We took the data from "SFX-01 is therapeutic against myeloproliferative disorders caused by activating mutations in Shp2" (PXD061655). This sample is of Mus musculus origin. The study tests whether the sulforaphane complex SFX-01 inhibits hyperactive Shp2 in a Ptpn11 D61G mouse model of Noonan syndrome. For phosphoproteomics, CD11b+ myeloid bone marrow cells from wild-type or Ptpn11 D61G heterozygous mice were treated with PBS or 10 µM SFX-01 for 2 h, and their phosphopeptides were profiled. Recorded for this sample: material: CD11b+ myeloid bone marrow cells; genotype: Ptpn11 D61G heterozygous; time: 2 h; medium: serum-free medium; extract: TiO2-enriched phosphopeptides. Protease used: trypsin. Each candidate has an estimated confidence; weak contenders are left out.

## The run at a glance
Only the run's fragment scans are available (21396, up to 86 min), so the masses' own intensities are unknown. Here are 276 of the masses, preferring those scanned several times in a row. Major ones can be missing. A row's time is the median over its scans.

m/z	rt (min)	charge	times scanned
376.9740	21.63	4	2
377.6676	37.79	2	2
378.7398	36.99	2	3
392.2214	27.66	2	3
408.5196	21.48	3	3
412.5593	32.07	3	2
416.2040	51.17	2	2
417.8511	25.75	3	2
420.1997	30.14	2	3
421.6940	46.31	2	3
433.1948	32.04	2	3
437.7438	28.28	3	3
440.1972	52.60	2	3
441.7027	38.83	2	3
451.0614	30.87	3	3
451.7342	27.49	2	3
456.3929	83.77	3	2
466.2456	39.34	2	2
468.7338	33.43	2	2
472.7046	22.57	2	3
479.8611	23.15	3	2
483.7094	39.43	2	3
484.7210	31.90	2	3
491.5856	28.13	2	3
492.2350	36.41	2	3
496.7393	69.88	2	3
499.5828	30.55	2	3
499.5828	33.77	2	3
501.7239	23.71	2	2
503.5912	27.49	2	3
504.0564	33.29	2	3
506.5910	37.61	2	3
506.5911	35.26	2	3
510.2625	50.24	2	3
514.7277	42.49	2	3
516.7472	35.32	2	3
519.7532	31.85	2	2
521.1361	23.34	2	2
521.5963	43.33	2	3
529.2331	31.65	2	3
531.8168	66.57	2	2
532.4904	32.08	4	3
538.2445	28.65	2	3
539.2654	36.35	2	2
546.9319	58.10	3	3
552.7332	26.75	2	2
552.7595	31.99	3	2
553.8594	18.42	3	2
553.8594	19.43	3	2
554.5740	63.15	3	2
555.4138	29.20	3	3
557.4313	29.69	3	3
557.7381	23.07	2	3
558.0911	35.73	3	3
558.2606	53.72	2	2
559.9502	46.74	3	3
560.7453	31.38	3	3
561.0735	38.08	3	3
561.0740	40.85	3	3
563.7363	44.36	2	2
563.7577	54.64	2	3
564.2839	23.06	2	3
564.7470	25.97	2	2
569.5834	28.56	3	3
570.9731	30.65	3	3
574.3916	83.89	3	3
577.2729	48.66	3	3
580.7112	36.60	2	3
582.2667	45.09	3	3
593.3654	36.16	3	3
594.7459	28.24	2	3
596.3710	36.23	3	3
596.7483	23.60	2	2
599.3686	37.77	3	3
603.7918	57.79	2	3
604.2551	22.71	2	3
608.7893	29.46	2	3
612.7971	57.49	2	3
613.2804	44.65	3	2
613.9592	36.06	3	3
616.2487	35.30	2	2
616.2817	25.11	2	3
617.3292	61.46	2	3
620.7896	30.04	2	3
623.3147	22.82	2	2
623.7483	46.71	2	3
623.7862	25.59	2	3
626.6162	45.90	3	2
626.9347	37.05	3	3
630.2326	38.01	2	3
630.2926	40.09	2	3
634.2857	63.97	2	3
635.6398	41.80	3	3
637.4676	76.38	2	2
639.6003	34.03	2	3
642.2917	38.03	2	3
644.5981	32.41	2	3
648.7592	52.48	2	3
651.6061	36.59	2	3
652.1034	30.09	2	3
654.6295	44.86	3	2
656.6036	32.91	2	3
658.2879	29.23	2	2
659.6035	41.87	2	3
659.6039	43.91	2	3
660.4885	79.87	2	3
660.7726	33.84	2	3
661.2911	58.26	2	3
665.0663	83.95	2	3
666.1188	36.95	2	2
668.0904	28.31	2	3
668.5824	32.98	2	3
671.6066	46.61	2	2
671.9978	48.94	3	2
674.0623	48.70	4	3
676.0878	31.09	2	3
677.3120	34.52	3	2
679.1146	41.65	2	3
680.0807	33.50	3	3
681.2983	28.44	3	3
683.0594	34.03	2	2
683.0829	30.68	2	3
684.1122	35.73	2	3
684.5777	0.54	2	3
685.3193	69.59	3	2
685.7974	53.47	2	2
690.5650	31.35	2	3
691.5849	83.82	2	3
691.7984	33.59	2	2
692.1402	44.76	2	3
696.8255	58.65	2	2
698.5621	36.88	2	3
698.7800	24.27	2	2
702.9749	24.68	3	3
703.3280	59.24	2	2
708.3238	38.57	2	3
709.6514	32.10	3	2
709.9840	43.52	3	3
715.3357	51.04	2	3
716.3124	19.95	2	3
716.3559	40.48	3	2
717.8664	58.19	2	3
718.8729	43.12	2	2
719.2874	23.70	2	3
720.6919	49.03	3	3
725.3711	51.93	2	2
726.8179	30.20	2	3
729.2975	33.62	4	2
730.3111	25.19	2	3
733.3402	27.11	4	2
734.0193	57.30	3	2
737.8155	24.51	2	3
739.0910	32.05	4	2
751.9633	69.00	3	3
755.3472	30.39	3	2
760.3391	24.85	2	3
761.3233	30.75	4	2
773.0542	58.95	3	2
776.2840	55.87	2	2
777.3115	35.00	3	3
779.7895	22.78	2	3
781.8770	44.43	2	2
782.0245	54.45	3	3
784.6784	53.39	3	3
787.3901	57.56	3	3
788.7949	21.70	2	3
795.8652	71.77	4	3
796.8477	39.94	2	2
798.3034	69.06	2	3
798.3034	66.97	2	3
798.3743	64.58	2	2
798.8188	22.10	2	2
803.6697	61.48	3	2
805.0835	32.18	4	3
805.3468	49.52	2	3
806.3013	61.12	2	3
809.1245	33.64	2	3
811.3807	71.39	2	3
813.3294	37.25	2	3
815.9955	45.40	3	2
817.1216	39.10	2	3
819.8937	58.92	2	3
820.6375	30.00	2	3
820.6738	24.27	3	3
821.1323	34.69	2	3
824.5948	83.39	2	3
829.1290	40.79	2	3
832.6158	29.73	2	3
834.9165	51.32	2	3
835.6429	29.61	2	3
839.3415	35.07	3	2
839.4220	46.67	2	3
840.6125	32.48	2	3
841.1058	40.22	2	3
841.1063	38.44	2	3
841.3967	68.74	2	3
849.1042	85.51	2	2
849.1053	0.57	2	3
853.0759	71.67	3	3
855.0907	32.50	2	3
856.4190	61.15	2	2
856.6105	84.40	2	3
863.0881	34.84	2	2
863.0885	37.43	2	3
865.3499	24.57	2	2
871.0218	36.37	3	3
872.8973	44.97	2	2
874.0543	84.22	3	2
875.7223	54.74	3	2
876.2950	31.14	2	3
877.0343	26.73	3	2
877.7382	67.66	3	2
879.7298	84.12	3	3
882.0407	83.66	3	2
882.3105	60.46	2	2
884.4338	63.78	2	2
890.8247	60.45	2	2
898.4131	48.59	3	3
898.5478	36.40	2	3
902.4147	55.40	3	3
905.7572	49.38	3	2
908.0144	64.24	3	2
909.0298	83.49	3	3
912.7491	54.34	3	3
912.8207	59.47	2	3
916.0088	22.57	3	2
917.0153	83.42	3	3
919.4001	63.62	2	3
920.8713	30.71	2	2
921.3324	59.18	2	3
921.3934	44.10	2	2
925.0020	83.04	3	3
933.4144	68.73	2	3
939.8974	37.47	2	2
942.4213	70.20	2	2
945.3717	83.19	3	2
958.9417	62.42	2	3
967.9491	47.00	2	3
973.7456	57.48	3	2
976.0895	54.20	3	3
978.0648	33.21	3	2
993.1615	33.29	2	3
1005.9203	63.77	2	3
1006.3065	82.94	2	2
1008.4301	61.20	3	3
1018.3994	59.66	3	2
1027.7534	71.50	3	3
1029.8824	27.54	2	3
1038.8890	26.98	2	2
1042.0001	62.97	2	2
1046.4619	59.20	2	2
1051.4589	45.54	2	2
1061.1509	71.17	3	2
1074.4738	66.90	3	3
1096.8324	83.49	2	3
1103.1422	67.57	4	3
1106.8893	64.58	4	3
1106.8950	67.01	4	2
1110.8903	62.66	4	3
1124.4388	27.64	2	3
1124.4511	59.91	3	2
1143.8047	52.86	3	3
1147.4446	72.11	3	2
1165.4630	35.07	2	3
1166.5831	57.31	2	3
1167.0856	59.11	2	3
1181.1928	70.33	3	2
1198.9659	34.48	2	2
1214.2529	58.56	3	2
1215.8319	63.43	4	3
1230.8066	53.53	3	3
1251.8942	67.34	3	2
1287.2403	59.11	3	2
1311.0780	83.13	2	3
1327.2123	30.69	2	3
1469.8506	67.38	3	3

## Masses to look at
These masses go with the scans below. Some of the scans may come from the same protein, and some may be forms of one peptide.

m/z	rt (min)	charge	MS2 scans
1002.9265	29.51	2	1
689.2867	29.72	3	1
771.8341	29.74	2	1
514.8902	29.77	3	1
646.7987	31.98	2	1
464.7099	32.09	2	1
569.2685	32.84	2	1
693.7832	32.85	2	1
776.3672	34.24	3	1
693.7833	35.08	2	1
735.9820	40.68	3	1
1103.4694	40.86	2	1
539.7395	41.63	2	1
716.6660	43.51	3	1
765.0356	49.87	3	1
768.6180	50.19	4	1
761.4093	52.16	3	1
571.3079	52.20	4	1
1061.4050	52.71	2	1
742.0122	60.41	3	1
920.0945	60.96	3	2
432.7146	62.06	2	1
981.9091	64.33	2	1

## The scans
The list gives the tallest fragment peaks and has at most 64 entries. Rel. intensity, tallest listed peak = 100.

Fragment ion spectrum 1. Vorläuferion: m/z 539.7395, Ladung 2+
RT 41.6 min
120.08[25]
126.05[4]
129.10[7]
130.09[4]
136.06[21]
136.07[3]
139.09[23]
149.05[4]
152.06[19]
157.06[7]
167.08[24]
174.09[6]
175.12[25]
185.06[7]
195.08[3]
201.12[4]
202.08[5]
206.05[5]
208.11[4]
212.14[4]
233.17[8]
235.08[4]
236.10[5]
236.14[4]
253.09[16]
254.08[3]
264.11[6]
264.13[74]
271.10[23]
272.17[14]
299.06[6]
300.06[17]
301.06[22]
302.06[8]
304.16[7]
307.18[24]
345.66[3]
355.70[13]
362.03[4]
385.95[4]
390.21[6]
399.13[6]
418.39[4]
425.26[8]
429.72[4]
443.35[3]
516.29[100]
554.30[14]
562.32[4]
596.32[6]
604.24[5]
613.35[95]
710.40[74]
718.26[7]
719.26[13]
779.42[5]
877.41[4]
Assigned peaks:
120.08	imm(F)
174.09	a2
175.12	y1
185.06	b2-NH3
202.08	b2
271.10	b3-H3PO4
272.17	y2
307.18	y5++
355.70	y6++
390.21	y7-H3PO4++
516.29	y4
596.32	y5-NH3
613.35	y5
710.40	y6
779.42	y7-H3PO4
Possible sequences:
1. NSS[Phospho]PPPFPR [0.99]
Source protein: Coiled-coil domain-containing protein 125 (Ccdc125, Q5U465)

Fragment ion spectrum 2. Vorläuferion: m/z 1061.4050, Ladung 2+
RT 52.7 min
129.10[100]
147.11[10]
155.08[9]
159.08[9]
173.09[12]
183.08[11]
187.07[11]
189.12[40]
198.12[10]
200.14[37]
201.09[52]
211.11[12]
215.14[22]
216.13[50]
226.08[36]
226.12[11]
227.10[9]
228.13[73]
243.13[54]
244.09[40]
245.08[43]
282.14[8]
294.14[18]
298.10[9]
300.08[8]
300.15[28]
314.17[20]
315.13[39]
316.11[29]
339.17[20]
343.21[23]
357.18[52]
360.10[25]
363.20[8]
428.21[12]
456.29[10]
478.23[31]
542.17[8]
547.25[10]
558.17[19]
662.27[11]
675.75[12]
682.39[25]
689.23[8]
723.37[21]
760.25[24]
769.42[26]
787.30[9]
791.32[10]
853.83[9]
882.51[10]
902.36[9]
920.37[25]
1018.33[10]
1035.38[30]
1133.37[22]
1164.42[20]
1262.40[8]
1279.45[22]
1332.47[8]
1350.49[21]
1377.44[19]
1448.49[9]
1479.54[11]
Assigned peaks:
189.12	y2
198.12	b2-H2O
216.13	b2
298.10	internal EDA-H2O
300.15	y3-H2O
314.17	internal LEA
315.13	internal AEN
316.11	internal EDA
360.10	internal DED
363.20	b3
428.21	internal AENL
478.23	b4
547.25	b5-H3PO4
662.27	b6-H3PO4
675.75	b12-H3PO4++
689.23	b11++
760.25	b6
791.32	b7-H3PO4
853.83	b15-H3PO4++
920.37	b8-H3PO4
1018.33	b8
1035.38	b9-H3PO4
1133.37	b9
1164.42	b10-H3PO4
1262.40	b10
1279.45	b11-H3PO4
1350.49	b12-H3PO4
1377.44	b11
1479.54	b13-H3PO4
Possible sequences:
1. SKFDS[Phospho]DEEDEDAENLEAV [0.99]
Source protein: Arginine/serine-rich protein PNISR (Pnisr, A2AJT4)

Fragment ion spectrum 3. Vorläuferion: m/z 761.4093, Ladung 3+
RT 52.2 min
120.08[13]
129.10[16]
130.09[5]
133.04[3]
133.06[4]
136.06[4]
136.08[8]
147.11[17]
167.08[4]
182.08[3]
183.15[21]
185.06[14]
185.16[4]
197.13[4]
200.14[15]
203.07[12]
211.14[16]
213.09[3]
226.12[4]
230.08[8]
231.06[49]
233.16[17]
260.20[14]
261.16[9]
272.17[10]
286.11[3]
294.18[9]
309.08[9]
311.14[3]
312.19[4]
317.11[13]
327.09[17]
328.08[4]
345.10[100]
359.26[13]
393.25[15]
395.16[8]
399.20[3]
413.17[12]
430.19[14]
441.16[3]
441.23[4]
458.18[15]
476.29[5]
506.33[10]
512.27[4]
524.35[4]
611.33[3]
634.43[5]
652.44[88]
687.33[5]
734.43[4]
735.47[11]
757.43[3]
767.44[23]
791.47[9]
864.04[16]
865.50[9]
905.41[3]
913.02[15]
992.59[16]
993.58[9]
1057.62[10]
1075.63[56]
Assigned peaks:
129.10	y1-H2O
130.09	y1-NH3
147.11	y1
183.15	internal LP-CO
197.13	internal PV
203.07	a2
211.14	internal LP
230.08	internal DN
231.06	b2
260.20	y2
294.18	internal PPV
312.19	internal PLT
317.11	a3
327.09	b3-H2O
328.08	b3-NH3
345.10	b3
359.26	y3
393.25	internal PPVV
430.19	a4
441.16	b4-NH3
441.23	internal PLTE
458.18	b4
506.33	internal PPVVI
512.27	internal PLTEA
652.44	y6
735.47	y7-H3PO4
757.43	y13++
864.04	y16-H3PO4++
913.02	y16++
Possible sequences:
1. DDNLPLTEAVRPKT[Phospho]PPVVIK [0.90]
Source protein: Synapse-associated protein 1 (Syap1, Q9D5V6)

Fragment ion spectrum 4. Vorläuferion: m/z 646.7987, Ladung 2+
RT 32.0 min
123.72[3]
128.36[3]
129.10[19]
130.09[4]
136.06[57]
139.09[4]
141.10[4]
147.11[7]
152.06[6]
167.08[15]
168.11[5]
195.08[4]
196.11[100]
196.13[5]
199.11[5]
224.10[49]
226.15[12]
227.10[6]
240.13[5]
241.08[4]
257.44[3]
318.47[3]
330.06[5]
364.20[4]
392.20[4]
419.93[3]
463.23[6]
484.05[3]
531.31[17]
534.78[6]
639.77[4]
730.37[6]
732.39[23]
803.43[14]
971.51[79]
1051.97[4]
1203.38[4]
Assigned peaks:
129.10	y1-H2O
130.09	y1-NH3
147.11	y1
224.10	b3-H3PO4
240.13	internal PAA
392.20	b5-H3PO4
463.23	b6-H3PO4
531.31	y5
534.78	y12++
732.39	y8
803.43	y9
971.51	y11
Possible sequences:
1. GS[Phospho]PPAAGGSPSSLK [0.90]
Source protein: Krueppel-like factor 3 (Klf3, Q60980)

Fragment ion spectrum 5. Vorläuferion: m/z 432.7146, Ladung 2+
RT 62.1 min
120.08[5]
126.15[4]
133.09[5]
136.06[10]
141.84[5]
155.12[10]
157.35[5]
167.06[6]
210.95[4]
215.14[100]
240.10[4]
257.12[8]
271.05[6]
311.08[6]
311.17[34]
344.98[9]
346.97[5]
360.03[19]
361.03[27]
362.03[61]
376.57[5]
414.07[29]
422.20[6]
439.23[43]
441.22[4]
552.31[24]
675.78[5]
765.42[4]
Assigned peaks: -
Possible sequences: none found

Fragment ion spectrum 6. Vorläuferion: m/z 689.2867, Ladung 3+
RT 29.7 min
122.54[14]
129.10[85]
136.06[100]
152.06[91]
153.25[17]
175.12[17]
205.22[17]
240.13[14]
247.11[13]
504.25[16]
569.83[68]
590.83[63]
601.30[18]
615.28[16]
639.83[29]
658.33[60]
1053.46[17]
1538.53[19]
Assigned peaks:
175.12	y1
240.13	b2
504.25	y4
601.30	y5
658.33	y6
Possible sequences:
1. [Gln->pyro-Glu]-QKIDDRDS[Phospho]EEEGPSNQR [0.90]
Source protein: ATP-dependent RNA helicase DDX54 (Ddx54, Q8K4L0)

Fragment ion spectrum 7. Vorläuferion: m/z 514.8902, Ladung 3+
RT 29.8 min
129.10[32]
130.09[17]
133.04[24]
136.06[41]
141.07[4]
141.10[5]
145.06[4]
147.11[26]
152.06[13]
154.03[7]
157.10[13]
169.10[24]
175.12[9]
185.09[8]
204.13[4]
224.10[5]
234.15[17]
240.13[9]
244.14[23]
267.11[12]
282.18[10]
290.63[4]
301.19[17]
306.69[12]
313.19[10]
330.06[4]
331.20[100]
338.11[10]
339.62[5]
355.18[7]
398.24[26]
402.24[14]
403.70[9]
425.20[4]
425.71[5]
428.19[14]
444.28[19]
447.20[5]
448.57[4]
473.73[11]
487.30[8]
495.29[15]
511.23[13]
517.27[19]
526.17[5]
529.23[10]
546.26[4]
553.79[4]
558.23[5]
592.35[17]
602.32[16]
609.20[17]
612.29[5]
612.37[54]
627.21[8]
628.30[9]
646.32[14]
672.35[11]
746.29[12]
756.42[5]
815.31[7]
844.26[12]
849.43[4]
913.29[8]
Assigned peaks:
129.10	y1-H2O
130.09	y1-NH3
133.04	imm(C(cam))
141.10	internal PA-CO
145.06	internal GS
147.11	y1
157.10	y3-H2O++
169.10	internal PA
185.09	internal SP
234.15	y2
244.14	b2
282.18	internal PAL
306.69	y6++
313.19	y3-H2O
331.20	y3
428.19	b4-H3PO4
444.28	y4
526.17	b4
529.23	b5-H3PO4
609.20	b5-H2O
612.37	y6
627.21	b5
746.29	b7-H3PO4
756.42	y8
844.26	b7
913.29	b8-H2O
Possible sequences:
1. RSS[Phospho]DTC[Carbamidomethyl]GSPALPSK [0.80]
2. RS[Phospho]SDTC[Carbamidomethyl]GSPALPSK [0.15]
Source protein: Amyloid beta A4 precursor protein-binding family B member 1-interacting protein (Apbb1ip, Q8R5A3)
Another precursor seems to contribute: HEYQANGPEDLNR/3 at m/z 514.90, with y1 175.12, b2 267.11, y3 402.24, y4 517.27, b4 558.23, y5 646.32

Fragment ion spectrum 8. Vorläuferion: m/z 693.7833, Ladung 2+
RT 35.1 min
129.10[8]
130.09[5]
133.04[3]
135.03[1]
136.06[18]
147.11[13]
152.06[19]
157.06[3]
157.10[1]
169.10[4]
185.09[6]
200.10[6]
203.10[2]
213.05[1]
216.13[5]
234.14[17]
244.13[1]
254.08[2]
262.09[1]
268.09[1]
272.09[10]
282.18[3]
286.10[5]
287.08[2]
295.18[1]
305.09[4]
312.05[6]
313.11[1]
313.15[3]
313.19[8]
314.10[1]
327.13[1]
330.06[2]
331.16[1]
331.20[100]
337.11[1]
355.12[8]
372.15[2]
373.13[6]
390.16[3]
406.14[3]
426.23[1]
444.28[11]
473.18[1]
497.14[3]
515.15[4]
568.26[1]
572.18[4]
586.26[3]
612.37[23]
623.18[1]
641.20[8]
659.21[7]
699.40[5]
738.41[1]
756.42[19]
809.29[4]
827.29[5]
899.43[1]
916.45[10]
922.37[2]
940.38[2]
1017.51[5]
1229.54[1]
Assigned peaks:
129.10	y1-H2O
130.09	y1-NH3
133.04	imm(C(cam))
147.11	y1
157.06	b2-H3PO4
157.10	internal SP-CO
169.10	internal PA
185.09	internal SP
216.13	y2-H2O
234.14	y2
262.09	internal TC[Carbamidomethyl]
272.09	b3-H3PO4
282.18	internal PAL
287.08	internal C[Carbamidomethyl]GS-H2O
305.09	internal C[Carbamidomethyl]GS
313.15	internal GSPA
313.19	y3-H2O
331.20	y3
373.13	b4-H3PO4
406.14	internal TC[Carbamidomethyl]GS
444.28	y4
612.37	y6
699.40	y7
738.41	y8-H2O
756.42	y8
899.43	y9-NH3
916.45	y9
1017.51	y10
Possible sequences:
1. SS[Phospho]DTC[Carbamidomethyl]GSPALPSK [0.75]
2. S[Phospho]SDTC[Carbamidomethyl]GSPALPSK [0.20]
Source protein: Amyloid beta A4 precursor protein-binding family B member 1-interacting protein (Apbb1ip, Q8R5A3)

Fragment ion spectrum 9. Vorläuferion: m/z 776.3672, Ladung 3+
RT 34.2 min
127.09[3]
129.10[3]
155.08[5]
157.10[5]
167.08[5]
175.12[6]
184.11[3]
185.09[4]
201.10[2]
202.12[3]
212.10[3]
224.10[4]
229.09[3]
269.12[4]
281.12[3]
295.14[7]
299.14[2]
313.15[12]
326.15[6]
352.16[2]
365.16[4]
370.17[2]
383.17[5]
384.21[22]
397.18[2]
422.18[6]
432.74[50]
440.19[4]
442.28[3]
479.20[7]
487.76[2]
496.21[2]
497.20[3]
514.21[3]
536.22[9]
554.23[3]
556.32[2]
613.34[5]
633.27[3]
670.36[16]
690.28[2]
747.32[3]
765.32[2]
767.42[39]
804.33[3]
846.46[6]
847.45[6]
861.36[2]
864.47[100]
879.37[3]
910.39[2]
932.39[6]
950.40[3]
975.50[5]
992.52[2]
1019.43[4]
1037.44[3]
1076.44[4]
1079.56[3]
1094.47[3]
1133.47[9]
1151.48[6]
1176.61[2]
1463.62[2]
Assigned peaks:
127.09	internal GP-CO
155.08	internal GP
157.10	internal PS-CO
167.08	internal PS-H2O
175.12	y1
185.09	internal PS
201.10	a4
212.10	internal GGP
229.09	b4
269.12	internal GGGP
295.14	internal PSQ-H2O
299.14	internal SGGP
313.15	internal PSQ
326.15	b5
365.16	b6-H2O
370.17	internal GPSQ
383.17	b6
384.21	y9++
397.18	internal PGGGGA
422.18	b7-H2O
432.74	y10++
440.19	b7
442.28	y4
479.20	b8-H2O
497.20	b8
536.22	b9-H2O
554.23	b9
556.32	y6
613.34	y7
633.27	b10-H2O
670.36	y8
747.32	b12-H2O
765.32	b12
767.42	y9
804.33	b13-H2O
847.45	y10-NH3
861.36	b14-H2O
864.47	y10
879.37	b14
932.39	b15-H2O
950.40	b15
975.50	y11-NH3
992.52	y11
1019.43	b16-H2O
1037.44	b16
1076.44	b17-H2O
1079.56	y12
1094.47	b17
1133.47	b18-H2O
1151.48	b18
1176.61	y13
1463.62	b21
Possible sequences:
1. GGGGPGGGGPGGGGASGGPSQPPGGGGPGIR [0.99]
Source protein: Far upstream element-binding protein 2 (Khsrp, Q3U0V1)

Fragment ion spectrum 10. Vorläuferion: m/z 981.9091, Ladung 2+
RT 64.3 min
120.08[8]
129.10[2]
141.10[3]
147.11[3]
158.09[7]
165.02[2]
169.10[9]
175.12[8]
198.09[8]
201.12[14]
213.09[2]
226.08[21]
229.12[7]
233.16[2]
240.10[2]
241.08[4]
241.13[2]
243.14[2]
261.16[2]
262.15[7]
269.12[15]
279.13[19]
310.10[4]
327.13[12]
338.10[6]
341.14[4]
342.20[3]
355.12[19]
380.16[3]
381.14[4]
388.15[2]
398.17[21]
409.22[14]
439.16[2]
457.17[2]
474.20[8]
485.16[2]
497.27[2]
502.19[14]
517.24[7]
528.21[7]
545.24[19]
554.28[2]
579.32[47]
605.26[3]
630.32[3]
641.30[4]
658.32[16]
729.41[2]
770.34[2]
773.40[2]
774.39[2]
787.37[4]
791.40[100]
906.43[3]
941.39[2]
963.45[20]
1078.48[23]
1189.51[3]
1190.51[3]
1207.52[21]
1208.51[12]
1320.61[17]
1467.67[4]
Assigned peaks:
120.08	imm(F)
158.09	y1-NH3
175.12	y1
213.09	internal DP
233.16	internal FL-CO
243.14	internal LE
261.16	internal FL
262.15	y2
269.12	b3-H3PO4
398.17	b4-H3PO4
409.22	y3
545.24	b5-H3PO4
579.32	y5
658.32	b6-H3PO4
787.37	b7-H3PO4
791.40	y7
906.43	y8
963.45	y9
1078.48	y10
1189.51	y11-H2O
1190.51	y11-H2O iso1
1207.52	y11
1320.61	y12
1467.67	y13
Possible sequences:
1. AS[Phospho]QEFLEDGDPDGLFSR [0.99]
Source protein: Zinc finger CCCH-type antiviral protein 1 (Zc3hav1, Q3UPF5)

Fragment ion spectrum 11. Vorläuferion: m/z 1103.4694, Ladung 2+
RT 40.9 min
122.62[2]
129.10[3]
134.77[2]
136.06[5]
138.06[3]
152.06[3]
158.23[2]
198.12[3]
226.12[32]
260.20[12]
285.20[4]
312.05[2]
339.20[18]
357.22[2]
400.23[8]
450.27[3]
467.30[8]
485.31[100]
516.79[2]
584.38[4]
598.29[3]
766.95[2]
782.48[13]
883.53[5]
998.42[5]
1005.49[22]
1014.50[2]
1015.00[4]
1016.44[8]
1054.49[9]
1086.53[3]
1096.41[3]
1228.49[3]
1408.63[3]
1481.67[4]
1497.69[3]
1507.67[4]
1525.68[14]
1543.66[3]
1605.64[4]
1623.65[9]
Assigned peaks:
129.10	y1-H2O
198.12	internal PQ-CO
226.12	internal PQ
260.20	y2
285.20	b2
339.20	internal PQL
400.23	b3
467.30	y4-H2O
485.31	y4
584.38	y5
598.29	b5-H3PO4
782.48	y7
883.53	y8
1054.49	prec-H3PO4++
1623.65	b14-H3PO4
Possible sequences:
1. KRDS[Phospho]ESES[Phospho]DETPTVPQLK [0.35]
2. KRDS[Phospho]ES[Phospho]ESDETPTVPQLK [0.20]
3. KRDSES[Phospho]ES[Phospho]DETPTVPQLK [0.15]
4. KRDS[Phospho]ESESDET[Phospho]PTVPQLK [0.15]
Source protein: H/ACA ribonucleoprotein complex subunit DKC1 (Dkc1, Q9ESX5)

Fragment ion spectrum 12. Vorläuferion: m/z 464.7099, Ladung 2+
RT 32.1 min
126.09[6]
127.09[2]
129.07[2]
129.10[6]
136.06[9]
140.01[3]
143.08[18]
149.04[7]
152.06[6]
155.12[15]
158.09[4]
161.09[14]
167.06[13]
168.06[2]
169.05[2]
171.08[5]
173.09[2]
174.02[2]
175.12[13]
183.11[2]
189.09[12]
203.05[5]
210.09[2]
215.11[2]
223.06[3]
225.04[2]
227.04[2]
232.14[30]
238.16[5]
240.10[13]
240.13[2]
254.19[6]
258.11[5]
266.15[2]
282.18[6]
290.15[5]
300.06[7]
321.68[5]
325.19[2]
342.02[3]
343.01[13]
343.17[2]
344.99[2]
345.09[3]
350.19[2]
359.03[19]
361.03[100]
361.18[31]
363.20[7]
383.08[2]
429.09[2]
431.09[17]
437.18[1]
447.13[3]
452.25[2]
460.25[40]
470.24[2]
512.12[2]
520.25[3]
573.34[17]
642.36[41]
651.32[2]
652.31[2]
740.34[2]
Assigned peaks:
158.09	y1-NH3
161.09	a2
171.08	b2-H2O
175.12	y1
189.09	b2
215.11	y2-NH3
232.14	y2
258.11	b3-H3PO4
321.68	y6-H3PO4++
343.17	y3-H2O
361.18	y3
460.25	y4
573.34	y5
642.36	y6-H3PO4
740.34	y6
Possible sequences:
1. STS[Phospho]LVEGR [0.99]
Source protein: mRNA decay activator protein ZFP36 (Zfp36, P22893)

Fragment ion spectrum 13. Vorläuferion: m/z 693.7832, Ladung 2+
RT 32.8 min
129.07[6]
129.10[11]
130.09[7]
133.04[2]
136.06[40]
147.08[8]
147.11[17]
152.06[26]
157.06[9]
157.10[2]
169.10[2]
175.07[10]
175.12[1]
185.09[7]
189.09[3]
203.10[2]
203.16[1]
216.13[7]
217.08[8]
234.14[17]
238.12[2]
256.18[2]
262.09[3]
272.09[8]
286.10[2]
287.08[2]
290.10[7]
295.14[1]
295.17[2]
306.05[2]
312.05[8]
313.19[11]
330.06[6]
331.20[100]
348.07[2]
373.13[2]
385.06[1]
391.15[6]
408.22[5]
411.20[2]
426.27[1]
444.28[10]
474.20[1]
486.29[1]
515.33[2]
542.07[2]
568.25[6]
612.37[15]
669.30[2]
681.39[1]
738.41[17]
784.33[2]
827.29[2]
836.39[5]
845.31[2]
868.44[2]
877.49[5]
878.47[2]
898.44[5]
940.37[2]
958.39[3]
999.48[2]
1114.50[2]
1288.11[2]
Assigned peaks:
129.10	y1-H2O
130.09	y1-NH3
133.04	imm(C(cam))
147.08	a2
147.11	y1
157.06	b2-H2O
157.10	internal PS-CO
169.10	internal PA
175.07	b2
185.09	internal PS
189.09	internal DT-CO
216.13	y2-H2O
217.08	internal DT
234.14	y2
262.09	internal TC[Carbamidomethyl]
272.09	b3-H2O
290.10	b3
313.19	y3-H2O
331.20	y3
373.13	b4-H2O
385.06	internal C[Carbamidomethyl]GS[Phospho]
391.15	b4
426.27	y4-H2O
444.28	y4
612.37	y6
681.39	y7-H3PO4
738.41	y8-H3PO4
836.39	y8
845.31	b9-H3PO4
898.44	y9-H3PO4
958.39	b10-H3PO4
999.48	y10-H3PO4
Possible sequences:
1. SSDTC[Carbamidomethyl]GS[Phospho]PALPSK [0.99]
Source protein: Amyloid beta A4 precursor protein-binding family B member 1-interacting protein (Apbb1ip, Q8R5A3)

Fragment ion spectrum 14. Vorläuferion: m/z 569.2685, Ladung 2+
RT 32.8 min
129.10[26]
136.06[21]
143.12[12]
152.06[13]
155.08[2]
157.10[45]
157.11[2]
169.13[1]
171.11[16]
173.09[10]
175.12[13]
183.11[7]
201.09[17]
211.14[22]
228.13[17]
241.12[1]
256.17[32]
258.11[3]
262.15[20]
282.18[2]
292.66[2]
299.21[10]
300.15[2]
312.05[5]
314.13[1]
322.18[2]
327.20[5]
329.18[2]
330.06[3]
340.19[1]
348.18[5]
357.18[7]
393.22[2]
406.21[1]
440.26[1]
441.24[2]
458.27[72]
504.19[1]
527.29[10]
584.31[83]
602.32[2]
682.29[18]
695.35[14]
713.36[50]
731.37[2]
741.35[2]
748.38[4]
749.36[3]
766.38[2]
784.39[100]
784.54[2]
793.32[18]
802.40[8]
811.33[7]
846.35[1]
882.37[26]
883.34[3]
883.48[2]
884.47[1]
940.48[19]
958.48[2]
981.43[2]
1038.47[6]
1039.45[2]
Assigned peaks:
129.10	a2
143.12	internal VA-CO
157.10	b2
157.11	y1-H2O
171.11	internal VA
173.09	internal AE-CO
175.12	y1
201.09	internal AE
228.13	internal GVA
256.17	b3
258.11	internal AEG
262.15	y2
292.66	y6-H3PO4++
299.21	a4
300.15	internal VAE
327.20	b4
357.18	internal GVAE
440.26	y4-H2O
441.24	y4-NH3
458.27	y4
527.29	y5-H3PO4
584.31	y6-H3PO4
682.29	y6
713.36	y7-H3PO4
784.39	y8-H3PO4
793.32	y7-H2O
811.33	y7
882.37	y8
940.48	y10-H3PO4
1038.47	y10
Possible sequences:
1. VGVAEGS[Phospho]PVSR [0.99]
Source protein: Protein unc-13 homolog D (Unc13d, B2RUP2)

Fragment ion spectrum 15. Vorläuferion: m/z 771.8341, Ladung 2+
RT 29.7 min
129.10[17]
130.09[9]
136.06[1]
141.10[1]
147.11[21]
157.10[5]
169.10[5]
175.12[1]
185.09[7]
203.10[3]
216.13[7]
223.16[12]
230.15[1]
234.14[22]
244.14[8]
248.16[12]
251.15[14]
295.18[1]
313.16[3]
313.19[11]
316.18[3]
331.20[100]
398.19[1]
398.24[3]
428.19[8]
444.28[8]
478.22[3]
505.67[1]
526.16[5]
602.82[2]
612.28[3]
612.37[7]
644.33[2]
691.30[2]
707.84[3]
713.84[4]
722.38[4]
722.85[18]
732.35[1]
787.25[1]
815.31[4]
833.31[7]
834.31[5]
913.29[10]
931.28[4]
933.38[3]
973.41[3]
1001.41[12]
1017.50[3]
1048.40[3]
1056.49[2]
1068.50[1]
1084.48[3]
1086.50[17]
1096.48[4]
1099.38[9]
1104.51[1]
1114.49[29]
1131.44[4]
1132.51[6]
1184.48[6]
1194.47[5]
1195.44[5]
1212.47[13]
Compared with scan 13, this peptide measures about 156.10 Da heavier. Recurring here: that scan's y1, y2, y3, y4 and y6.
Assigned peaks:
129.10	y1-H2O
130.09	y1-NH3
141.10	internal PA-CO
147.11	y1
157.10	internal SP-CO
169.10	internal PA
185.09	internal SP
216.13	y2-H2O
234.14	y2
244.14	b2
313.16	b3-H3PO4
313.19	y3-H2O
331.20	y3
428.19	b4-H3PO4
444.28	y4
505.67	b9-H2O++
526.16	b4
612.37	y6
722.85	prec-H3PO4++
787.25	b6
833.31	b8-H3PO4
913.29	b8-H2O
1001.41	b10-H3PO4
1017.50	y10
1099.38	b10
1114.49	b11-H3PO4
1132.51	y11
1184.48	a11
1194.47	b11-H2O
1195.44	b11-NH3
1212.47	b11
Possible sequences:
1. RSS[Phospho]DTC[Carbamidomethyl]GSPALPSK [0.80]
2. RS[Phospho]SDTC[Carbamidomethyl]GSPALPSK [0.20]
Source protein: Amyloid beta A4 precursor protein-binding family B member 1-interacting protein (Apbb1ip, Q8R5A3)

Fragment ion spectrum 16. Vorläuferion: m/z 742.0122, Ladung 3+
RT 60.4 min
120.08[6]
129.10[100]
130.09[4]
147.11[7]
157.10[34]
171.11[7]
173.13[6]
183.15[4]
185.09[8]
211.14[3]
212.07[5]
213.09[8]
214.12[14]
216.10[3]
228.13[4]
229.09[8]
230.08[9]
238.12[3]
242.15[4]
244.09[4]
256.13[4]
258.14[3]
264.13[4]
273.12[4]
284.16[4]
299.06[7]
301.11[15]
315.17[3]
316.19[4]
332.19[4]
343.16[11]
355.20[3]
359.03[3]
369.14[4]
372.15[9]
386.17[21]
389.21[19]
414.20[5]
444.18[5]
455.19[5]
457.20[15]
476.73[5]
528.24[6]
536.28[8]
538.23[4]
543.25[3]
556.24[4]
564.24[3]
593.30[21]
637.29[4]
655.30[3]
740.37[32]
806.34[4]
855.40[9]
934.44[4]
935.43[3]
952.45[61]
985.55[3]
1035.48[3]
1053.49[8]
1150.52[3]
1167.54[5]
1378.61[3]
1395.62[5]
Assigned peaks:
120.08	imm(F)
129.10	a1
130.09	y1-NH3
147.11	y1
157.10	b1
185.09	internal PD-CO
213.09	internal PD
214.12	b2
216.10	internal NT
229.09	internal NN
230.08	internal GGD
244.09	internal GDA
258.14	y2-NH3
301.11	internal GGDA
315.17	y3-NH3
332.19	y3
386.17	b4
389.21	y4
444.18	internal NNNT
457.20	b5
476.73	y9++
528.24	b6
536.28	y5
593.30	y6
740.37	y7
855.40	y8
934.44	y9-H2O
935.43	y9-NH3
952.45	y9
1035.48	y10-H2O
1150.52	y11-NH3
1167.54	y11
1378.61	y13-NH3
1395.62	y13
Possible sequences:
1. [Carbamyl]-IGGDAATTVNNNTPDFGFGGQK [0.85]
Source protein: Far upstream element-binding protein 2 (Khsrp, Q3U0V1)

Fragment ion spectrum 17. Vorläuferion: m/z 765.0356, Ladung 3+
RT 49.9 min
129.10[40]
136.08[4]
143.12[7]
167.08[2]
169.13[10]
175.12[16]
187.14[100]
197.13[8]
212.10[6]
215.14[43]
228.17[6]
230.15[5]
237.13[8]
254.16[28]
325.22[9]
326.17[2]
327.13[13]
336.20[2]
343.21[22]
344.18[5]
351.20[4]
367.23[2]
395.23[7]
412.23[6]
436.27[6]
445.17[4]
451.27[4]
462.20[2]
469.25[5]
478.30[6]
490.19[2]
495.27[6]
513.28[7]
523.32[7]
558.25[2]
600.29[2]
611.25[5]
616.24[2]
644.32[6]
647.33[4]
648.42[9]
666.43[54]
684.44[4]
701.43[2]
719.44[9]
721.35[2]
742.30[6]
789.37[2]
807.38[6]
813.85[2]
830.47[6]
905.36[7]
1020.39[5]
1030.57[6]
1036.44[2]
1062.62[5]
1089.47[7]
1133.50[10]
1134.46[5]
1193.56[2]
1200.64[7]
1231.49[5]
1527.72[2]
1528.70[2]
Assigned peaks:
136.08	imm(Y)
175.12	y1
187.14	a2
197.13	b2-H2O
212.10	internal PN
215.14	b2
228.17	internal VK
325.22	internal PVK
326.17	b3-H2O
327.13	internal PND
343.21	y3
344.18	b3
395.23	internal PPTV
412.23	y4-H3PO4
490.19	internal PNDY
513.28	y5-H3PO4
611.25	y5
616.24	y10++
644.32	y6-H3PO4
742.30	y6
807.38	y7-H3PO4
905.36	y7
1020.39	y8
1062.62	b10
1133.50	y10-H3PO4
1527.72	y14-H3PO4
Possible sequences:
1. TLEPVKPPTVPNDYMTS[Phospho]PAR [0.98]
Source protein: Abl interactor 1 (Abi1, Q8CBW3)

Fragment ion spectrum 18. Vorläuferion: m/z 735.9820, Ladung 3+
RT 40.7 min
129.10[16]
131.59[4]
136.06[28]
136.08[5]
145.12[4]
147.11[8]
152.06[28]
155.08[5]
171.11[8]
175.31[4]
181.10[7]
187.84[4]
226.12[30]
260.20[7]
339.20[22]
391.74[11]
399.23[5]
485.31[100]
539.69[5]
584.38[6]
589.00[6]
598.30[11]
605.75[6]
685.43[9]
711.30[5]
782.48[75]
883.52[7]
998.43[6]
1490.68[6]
Assigned peaks:
129.10	y1-H2O
147.11	y1
226.12	internal PQ
260.20	y2
339.20	internal PQL
391.74	y7++
399.23	internal TPTV
485.31	y4
584.38	y5
598.30	b5-H3PO4
685.43	y6
782.48	y7
883.52	y8
Possible sequences:
1. KRDS[Phospho]ESES[Phospho]DETPTVPQLK [0.30]
2. KRDS[Phospho]ES[Phospho]ESDETPTVPQLK [0.30]
3. KRDSES[Phospho]ES[Phospho]DETPTVPQLK [0.15]
4. KRDS[Phospho]ESESDET[Phospho]PTVPQLK [0.05]
Source protein: H/ACA ribonucleoprotein complex subunit DKC1 (Dkc1, Q9ESX5)

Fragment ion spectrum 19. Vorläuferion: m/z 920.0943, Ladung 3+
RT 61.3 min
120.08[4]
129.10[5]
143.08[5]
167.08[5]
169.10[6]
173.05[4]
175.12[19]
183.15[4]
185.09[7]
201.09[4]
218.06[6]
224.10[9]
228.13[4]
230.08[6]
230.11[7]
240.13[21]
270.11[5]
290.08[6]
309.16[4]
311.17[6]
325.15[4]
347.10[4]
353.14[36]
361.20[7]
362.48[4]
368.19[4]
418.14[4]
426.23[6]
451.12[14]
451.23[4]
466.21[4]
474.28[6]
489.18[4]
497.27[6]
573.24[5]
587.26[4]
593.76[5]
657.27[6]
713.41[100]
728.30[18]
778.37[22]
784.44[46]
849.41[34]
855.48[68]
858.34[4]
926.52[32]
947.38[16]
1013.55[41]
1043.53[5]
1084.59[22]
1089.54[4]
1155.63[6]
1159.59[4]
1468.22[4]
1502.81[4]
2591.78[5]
Assigned peaks:
143.08	internal AA
167.08	b2-H3PO4
169.10	internal AP
175.12	y1
185.09	internal PS
201.09	internal EA
218.06	internal GC[Carbamidomethyl]
224.10	b3-H3PO4
230.11	internal SAA
240.13	internal APA
290.08	internal C[Carbamidomethyl]E
311.17	internal APAA
347.10	internal GC[Carbamidomethyl]E
353.14	b4-H3PO4
361.20	y2
368.19	internal PAAAG
418.14	internal AGC[Carbamidomethyl]E
426.23	internal PSAAV
451.12	b4
474.28	y3
497.27	internal PSAAVA
713.41	y6
778.37	b9-H3PO4
784.44	y7
849.41	b10-H3PO4
855.48	y8
858.34	b9-H2O
926.52	y9
947.38	b10
1013.55	y10
1084.59	y11
1155.63	y12
Possible sequences:
1. S[Phospho]PGEPSAAVAPAAAGC[Carbamidomethyl]EAASAAAPAALWR [0.99]
Source protein: NAD-dependent protein deacetylase sirtuin-1 (Sirt1, Q923E4)

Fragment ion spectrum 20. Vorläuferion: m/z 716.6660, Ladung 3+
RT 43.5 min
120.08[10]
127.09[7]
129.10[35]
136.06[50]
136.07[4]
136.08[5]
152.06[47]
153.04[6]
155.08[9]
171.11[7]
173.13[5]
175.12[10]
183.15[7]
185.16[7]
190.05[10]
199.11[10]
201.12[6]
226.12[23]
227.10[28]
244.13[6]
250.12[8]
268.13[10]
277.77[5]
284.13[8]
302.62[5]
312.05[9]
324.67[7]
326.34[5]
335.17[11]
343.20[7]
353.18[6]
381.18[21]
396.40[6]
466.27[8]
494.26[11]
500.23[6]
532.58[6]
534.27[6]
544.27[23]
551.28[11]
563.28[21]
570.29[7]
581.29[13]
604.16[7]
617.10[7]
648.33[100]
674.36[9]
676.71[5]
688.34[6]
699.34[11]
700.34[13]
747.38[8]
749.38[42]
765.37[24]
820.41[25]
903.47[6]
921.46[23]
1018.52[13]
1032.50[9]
Assigned peaks:
127.09	a2
155.08	b2
171.11	internal PT-CO
173.13	internal LS-CO
175.12	y1
199.11	internal PT
201.12	internal LS
227.10	internal PE
284.13	internal GPE
324.67	y6++
353.18	a4
381.18	b4
466.27	a5
494.26	b5
544.27	y11-H3PO4++
551.28	y5
563.28	b6-H2O
581.29	b6
648.33	y6
747.38	b8-H2O
749.38	y7
765.37	b8
820.41	y8
921.46	y9
1018.52	y10
1032.50	b11-H3PO4
Possible sequences:
1. PGPELSPSPTS[Phospho]PTATPTTSSR [0.95]
Source protein: mRNA decay activator protein ZFP36 (Zfp36, P22893)

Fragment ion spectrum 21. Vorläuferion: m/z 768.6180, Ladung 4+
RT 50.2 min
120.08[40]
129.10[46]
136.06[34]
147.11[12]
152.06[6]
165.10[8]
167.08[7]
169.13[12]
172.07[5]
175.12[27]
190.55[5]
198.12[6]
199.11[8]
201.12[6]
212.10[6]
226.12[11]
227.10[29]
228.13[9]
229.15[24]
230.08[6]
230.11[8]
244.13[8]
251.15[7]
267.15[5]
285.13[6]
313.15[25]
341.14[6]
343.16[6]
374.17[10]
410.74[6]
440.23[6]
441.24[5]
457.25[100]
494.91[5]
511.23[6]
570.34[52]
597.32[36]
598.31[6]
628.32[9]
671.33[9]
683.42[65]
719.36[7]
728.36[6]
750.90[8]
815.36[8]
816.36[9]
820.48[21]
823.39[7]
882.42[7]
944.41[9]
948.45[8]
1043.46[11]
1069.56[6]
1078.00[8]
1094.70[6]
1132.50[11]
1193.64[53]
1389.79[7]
Assigned peaks:
120.08	imm(F)
175.12	y1
212.10	internal TQ-H2O
226.12	b2-H2O
227.10	b2-NH3
228.13	internal NL
230.08	internal DN
230.11	internal TQ
244.13	b2
251.15	internal HL
285.13	internal FH
341.14	b3-NH3
343.16	internal DNL
374.17	internal PEF
410.74	y7++
440.23	y4-NH3
457.25	y4
511.23	internal PEFH
570.34	y5
597.32	y10++
683.42	y6
750.90	y13-NH3++
815.36	b7
820.48	y7
944.41	b8
1043.46	b9
1193.64	y10
1389.79	y12
Possible sequences:
1. KDNLNDDEVDS[Phospho]KTQPVPEFHLLPGQR [0.55]
2. KDNLNDDEVDSKT[Phospho]QPVPEFHLLPGQR [0.35]
Source protein: Isoform 2 of Tyrosine-protein kinase Lyn (Lyn, P25911-2) (or a close relative)

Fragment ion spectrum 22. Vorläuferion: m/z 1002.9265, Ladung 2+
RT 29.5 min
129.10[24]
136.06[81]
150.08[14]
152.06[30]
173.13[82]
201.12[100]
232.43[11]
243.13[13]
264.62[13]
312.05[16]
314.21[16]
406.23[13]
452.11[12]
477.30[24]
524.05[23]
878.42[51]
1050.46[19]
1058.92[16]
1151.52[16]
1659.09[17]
Assigned peaks:
129.10	y1-H2O
173.13	a2
201.12	b2
243.13	internal LE
314.21	b3
477.30	y4
878.42	y8
1050.46	y10
1151.52	y11
Possible sequences:
1. TVLES[Phospho]GGETGDGDNDTTKK at M+1 [0.90]
Source protein: H/ACA ribonucleoprotein complex subunit DKC1 (Dkc1, Q9ESX5)

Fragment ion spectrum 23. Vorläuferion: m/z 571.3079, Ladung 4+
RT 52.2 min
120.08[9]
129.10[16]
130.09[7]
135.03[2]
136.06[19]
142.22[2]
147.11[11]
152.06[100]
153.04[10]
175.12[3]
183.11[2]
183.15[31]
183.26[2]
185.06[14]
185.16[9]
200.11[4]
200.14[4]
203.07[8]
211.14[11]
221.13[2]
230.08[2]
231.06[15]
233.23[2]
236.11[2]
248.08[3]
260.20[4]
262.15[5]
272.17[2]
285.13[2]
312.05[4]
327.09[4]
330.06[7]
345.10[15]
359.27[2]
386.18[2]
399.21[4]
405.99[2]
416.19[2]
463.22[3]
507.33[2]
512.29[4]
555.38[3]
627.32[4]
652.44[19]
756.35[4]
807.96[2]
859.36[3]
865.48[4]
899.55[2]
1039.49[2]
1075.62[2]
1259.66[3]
Same neutral mass as scan 3, in a different charge state and at about the same time. Recurring here: scan 3's b2, b3, y1, y2, y3 and y6.
Assigned peaks:
129.10	y1-H2O
130.09	y1-NH3
147.11	y1
203.07	a2
231.06	b2
260.20	y2
327.09	b3-H2O
345.10	b3
359.27	y3
555.38	y5
652.44	y6
807.96	y14++
Possible sequences:
1. DDNLPLTEAVRPKT[Phospho]PPVVIK [0.70]
2. DDNLPLT[Phospho]EAVRPKTPPVVIK [0.20]
Source protein: Synapse-associated protein 1 (Syap1, Q9D5V6)

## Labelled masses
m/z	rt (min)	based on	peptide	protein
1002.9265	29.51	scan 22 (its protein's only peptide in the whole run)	TVLES[Phospho]GGETGDGDNDTTKK at M+1	Dkc1 (rests on one peptide)
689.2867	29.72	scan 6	[Gln->pyro-Glu]-QKIDDRDS[Phospho]EEEGPSNQR	Ddx54
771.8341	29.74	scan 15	RSS[Phospho]DTC[Carbamidomethyl]GSPALPSK (site uncertain)	Apbb1ip
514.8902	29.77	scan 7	RSS[Phospho]DTC[Carbamidomethyl]GSPALPSK (site uncertain)	Apbb1ip
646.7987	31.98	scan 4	GS[Phospho]PPAAGGSPSSLK	Klf3
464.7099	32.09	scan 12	STS[Phospho]LVEGR	Zfp36
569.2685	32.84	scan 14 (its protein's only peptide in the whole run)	VGVAEGS[Phospho]PVSR	Unc13d (rests on one peptide)
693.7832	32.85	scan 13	SSDTC[Carbamidomethyl]GS[Phospho]PALPSK	Apbb1ip
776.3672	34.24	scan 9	GGGGPGGGGPGGGGASGGPSQPPGGGGPGIR	Khsrp
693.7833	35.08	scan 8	SS[Phospho]DTC[Carbamidomethyl]GSPALPSK (site uncertain)	Apbb1ip
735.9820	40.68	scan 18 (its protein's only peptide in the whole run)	KRDS[Phospho]ESES[Phospho]DETPTVPQLK (site uncertain)	Dkc1 (rests on one peptide)
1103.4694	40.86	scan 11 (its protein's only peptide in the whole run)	KRDS[Phospho]ESES[Phospho]DETPTVPQLK (site uncertain)	Dkc1 (rests on one peptide)
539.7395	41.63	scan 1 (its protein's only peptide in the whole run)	NSS[Phospho]PPPFPR	Ccdc125 (rests on one peptide)
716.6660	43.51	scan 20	PGPELSPSPTS[Phospho]PTATPTTSSR	Zfp36
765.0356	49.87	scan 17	TLEPVKPPTVPNDYMTS[Phospho]PAR	Abi1
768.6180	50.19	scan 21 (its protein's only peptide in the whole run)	KDNLNDDEVDS[Phospho]KTQPVPEFHLLPGQR (site uncertain)	Lyn (or a close relative) (rests on one peptide)
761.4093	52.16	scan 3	DDNLPLTEAVRPKT[Phospho]PPVVIK	Syap1
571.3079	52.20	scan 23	DDNLPLTEAVRPKT[Phospho]PPVVIK (site uncertain)	Syap1
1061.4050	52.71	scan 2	SKFDS[Phospho]DEEDEDAENLEAV	Pnisr
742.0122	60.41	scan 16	[Carbamyl]-IGGDAATTVNNNTPDFGFGGQK	Khsrp
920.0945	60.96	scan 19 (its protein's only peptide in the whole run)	S[Phospho]PGEPSAAVAPAAAGC[Carbamidomethyl]EAASAAAPAALWR	Sirt1 (rests on one peptide)
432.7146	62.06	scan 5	unknown	-
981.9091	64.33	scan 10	AS[Phospho]QEFLEDGDPDGLFSR	Zc3hav1

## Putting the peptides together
- Scans 7, 8, 13 and 15: 2 peptides of Amyloid beta A4 precursor protein-binding family B member 1-interacting protein (Apbb1ip, Q8R5A3). These scans cover residues 530-543 of its 670 residues.
- Scans 9 and 16: 2 peptides of Far upstream element-binding protein 2 (Khsrp, Q3U0V1). These scans cover residues 41-71 and 89-110 of its 748 residues.
- Scans 11, 18 and 22: 2 peptides of H/ACA ribonucleoprotein complex subunit DKC1 (Dkc1, Q9ESX5). These scans cover residues 448-465 and 477-495 of its 509 residues.
- Scans 12 and 20: 2 peptides of mRNA decay activator protein ZFP36 (Zfp36, P22893). These scans cover residues 50-57 and 75-95 of its 319 residues.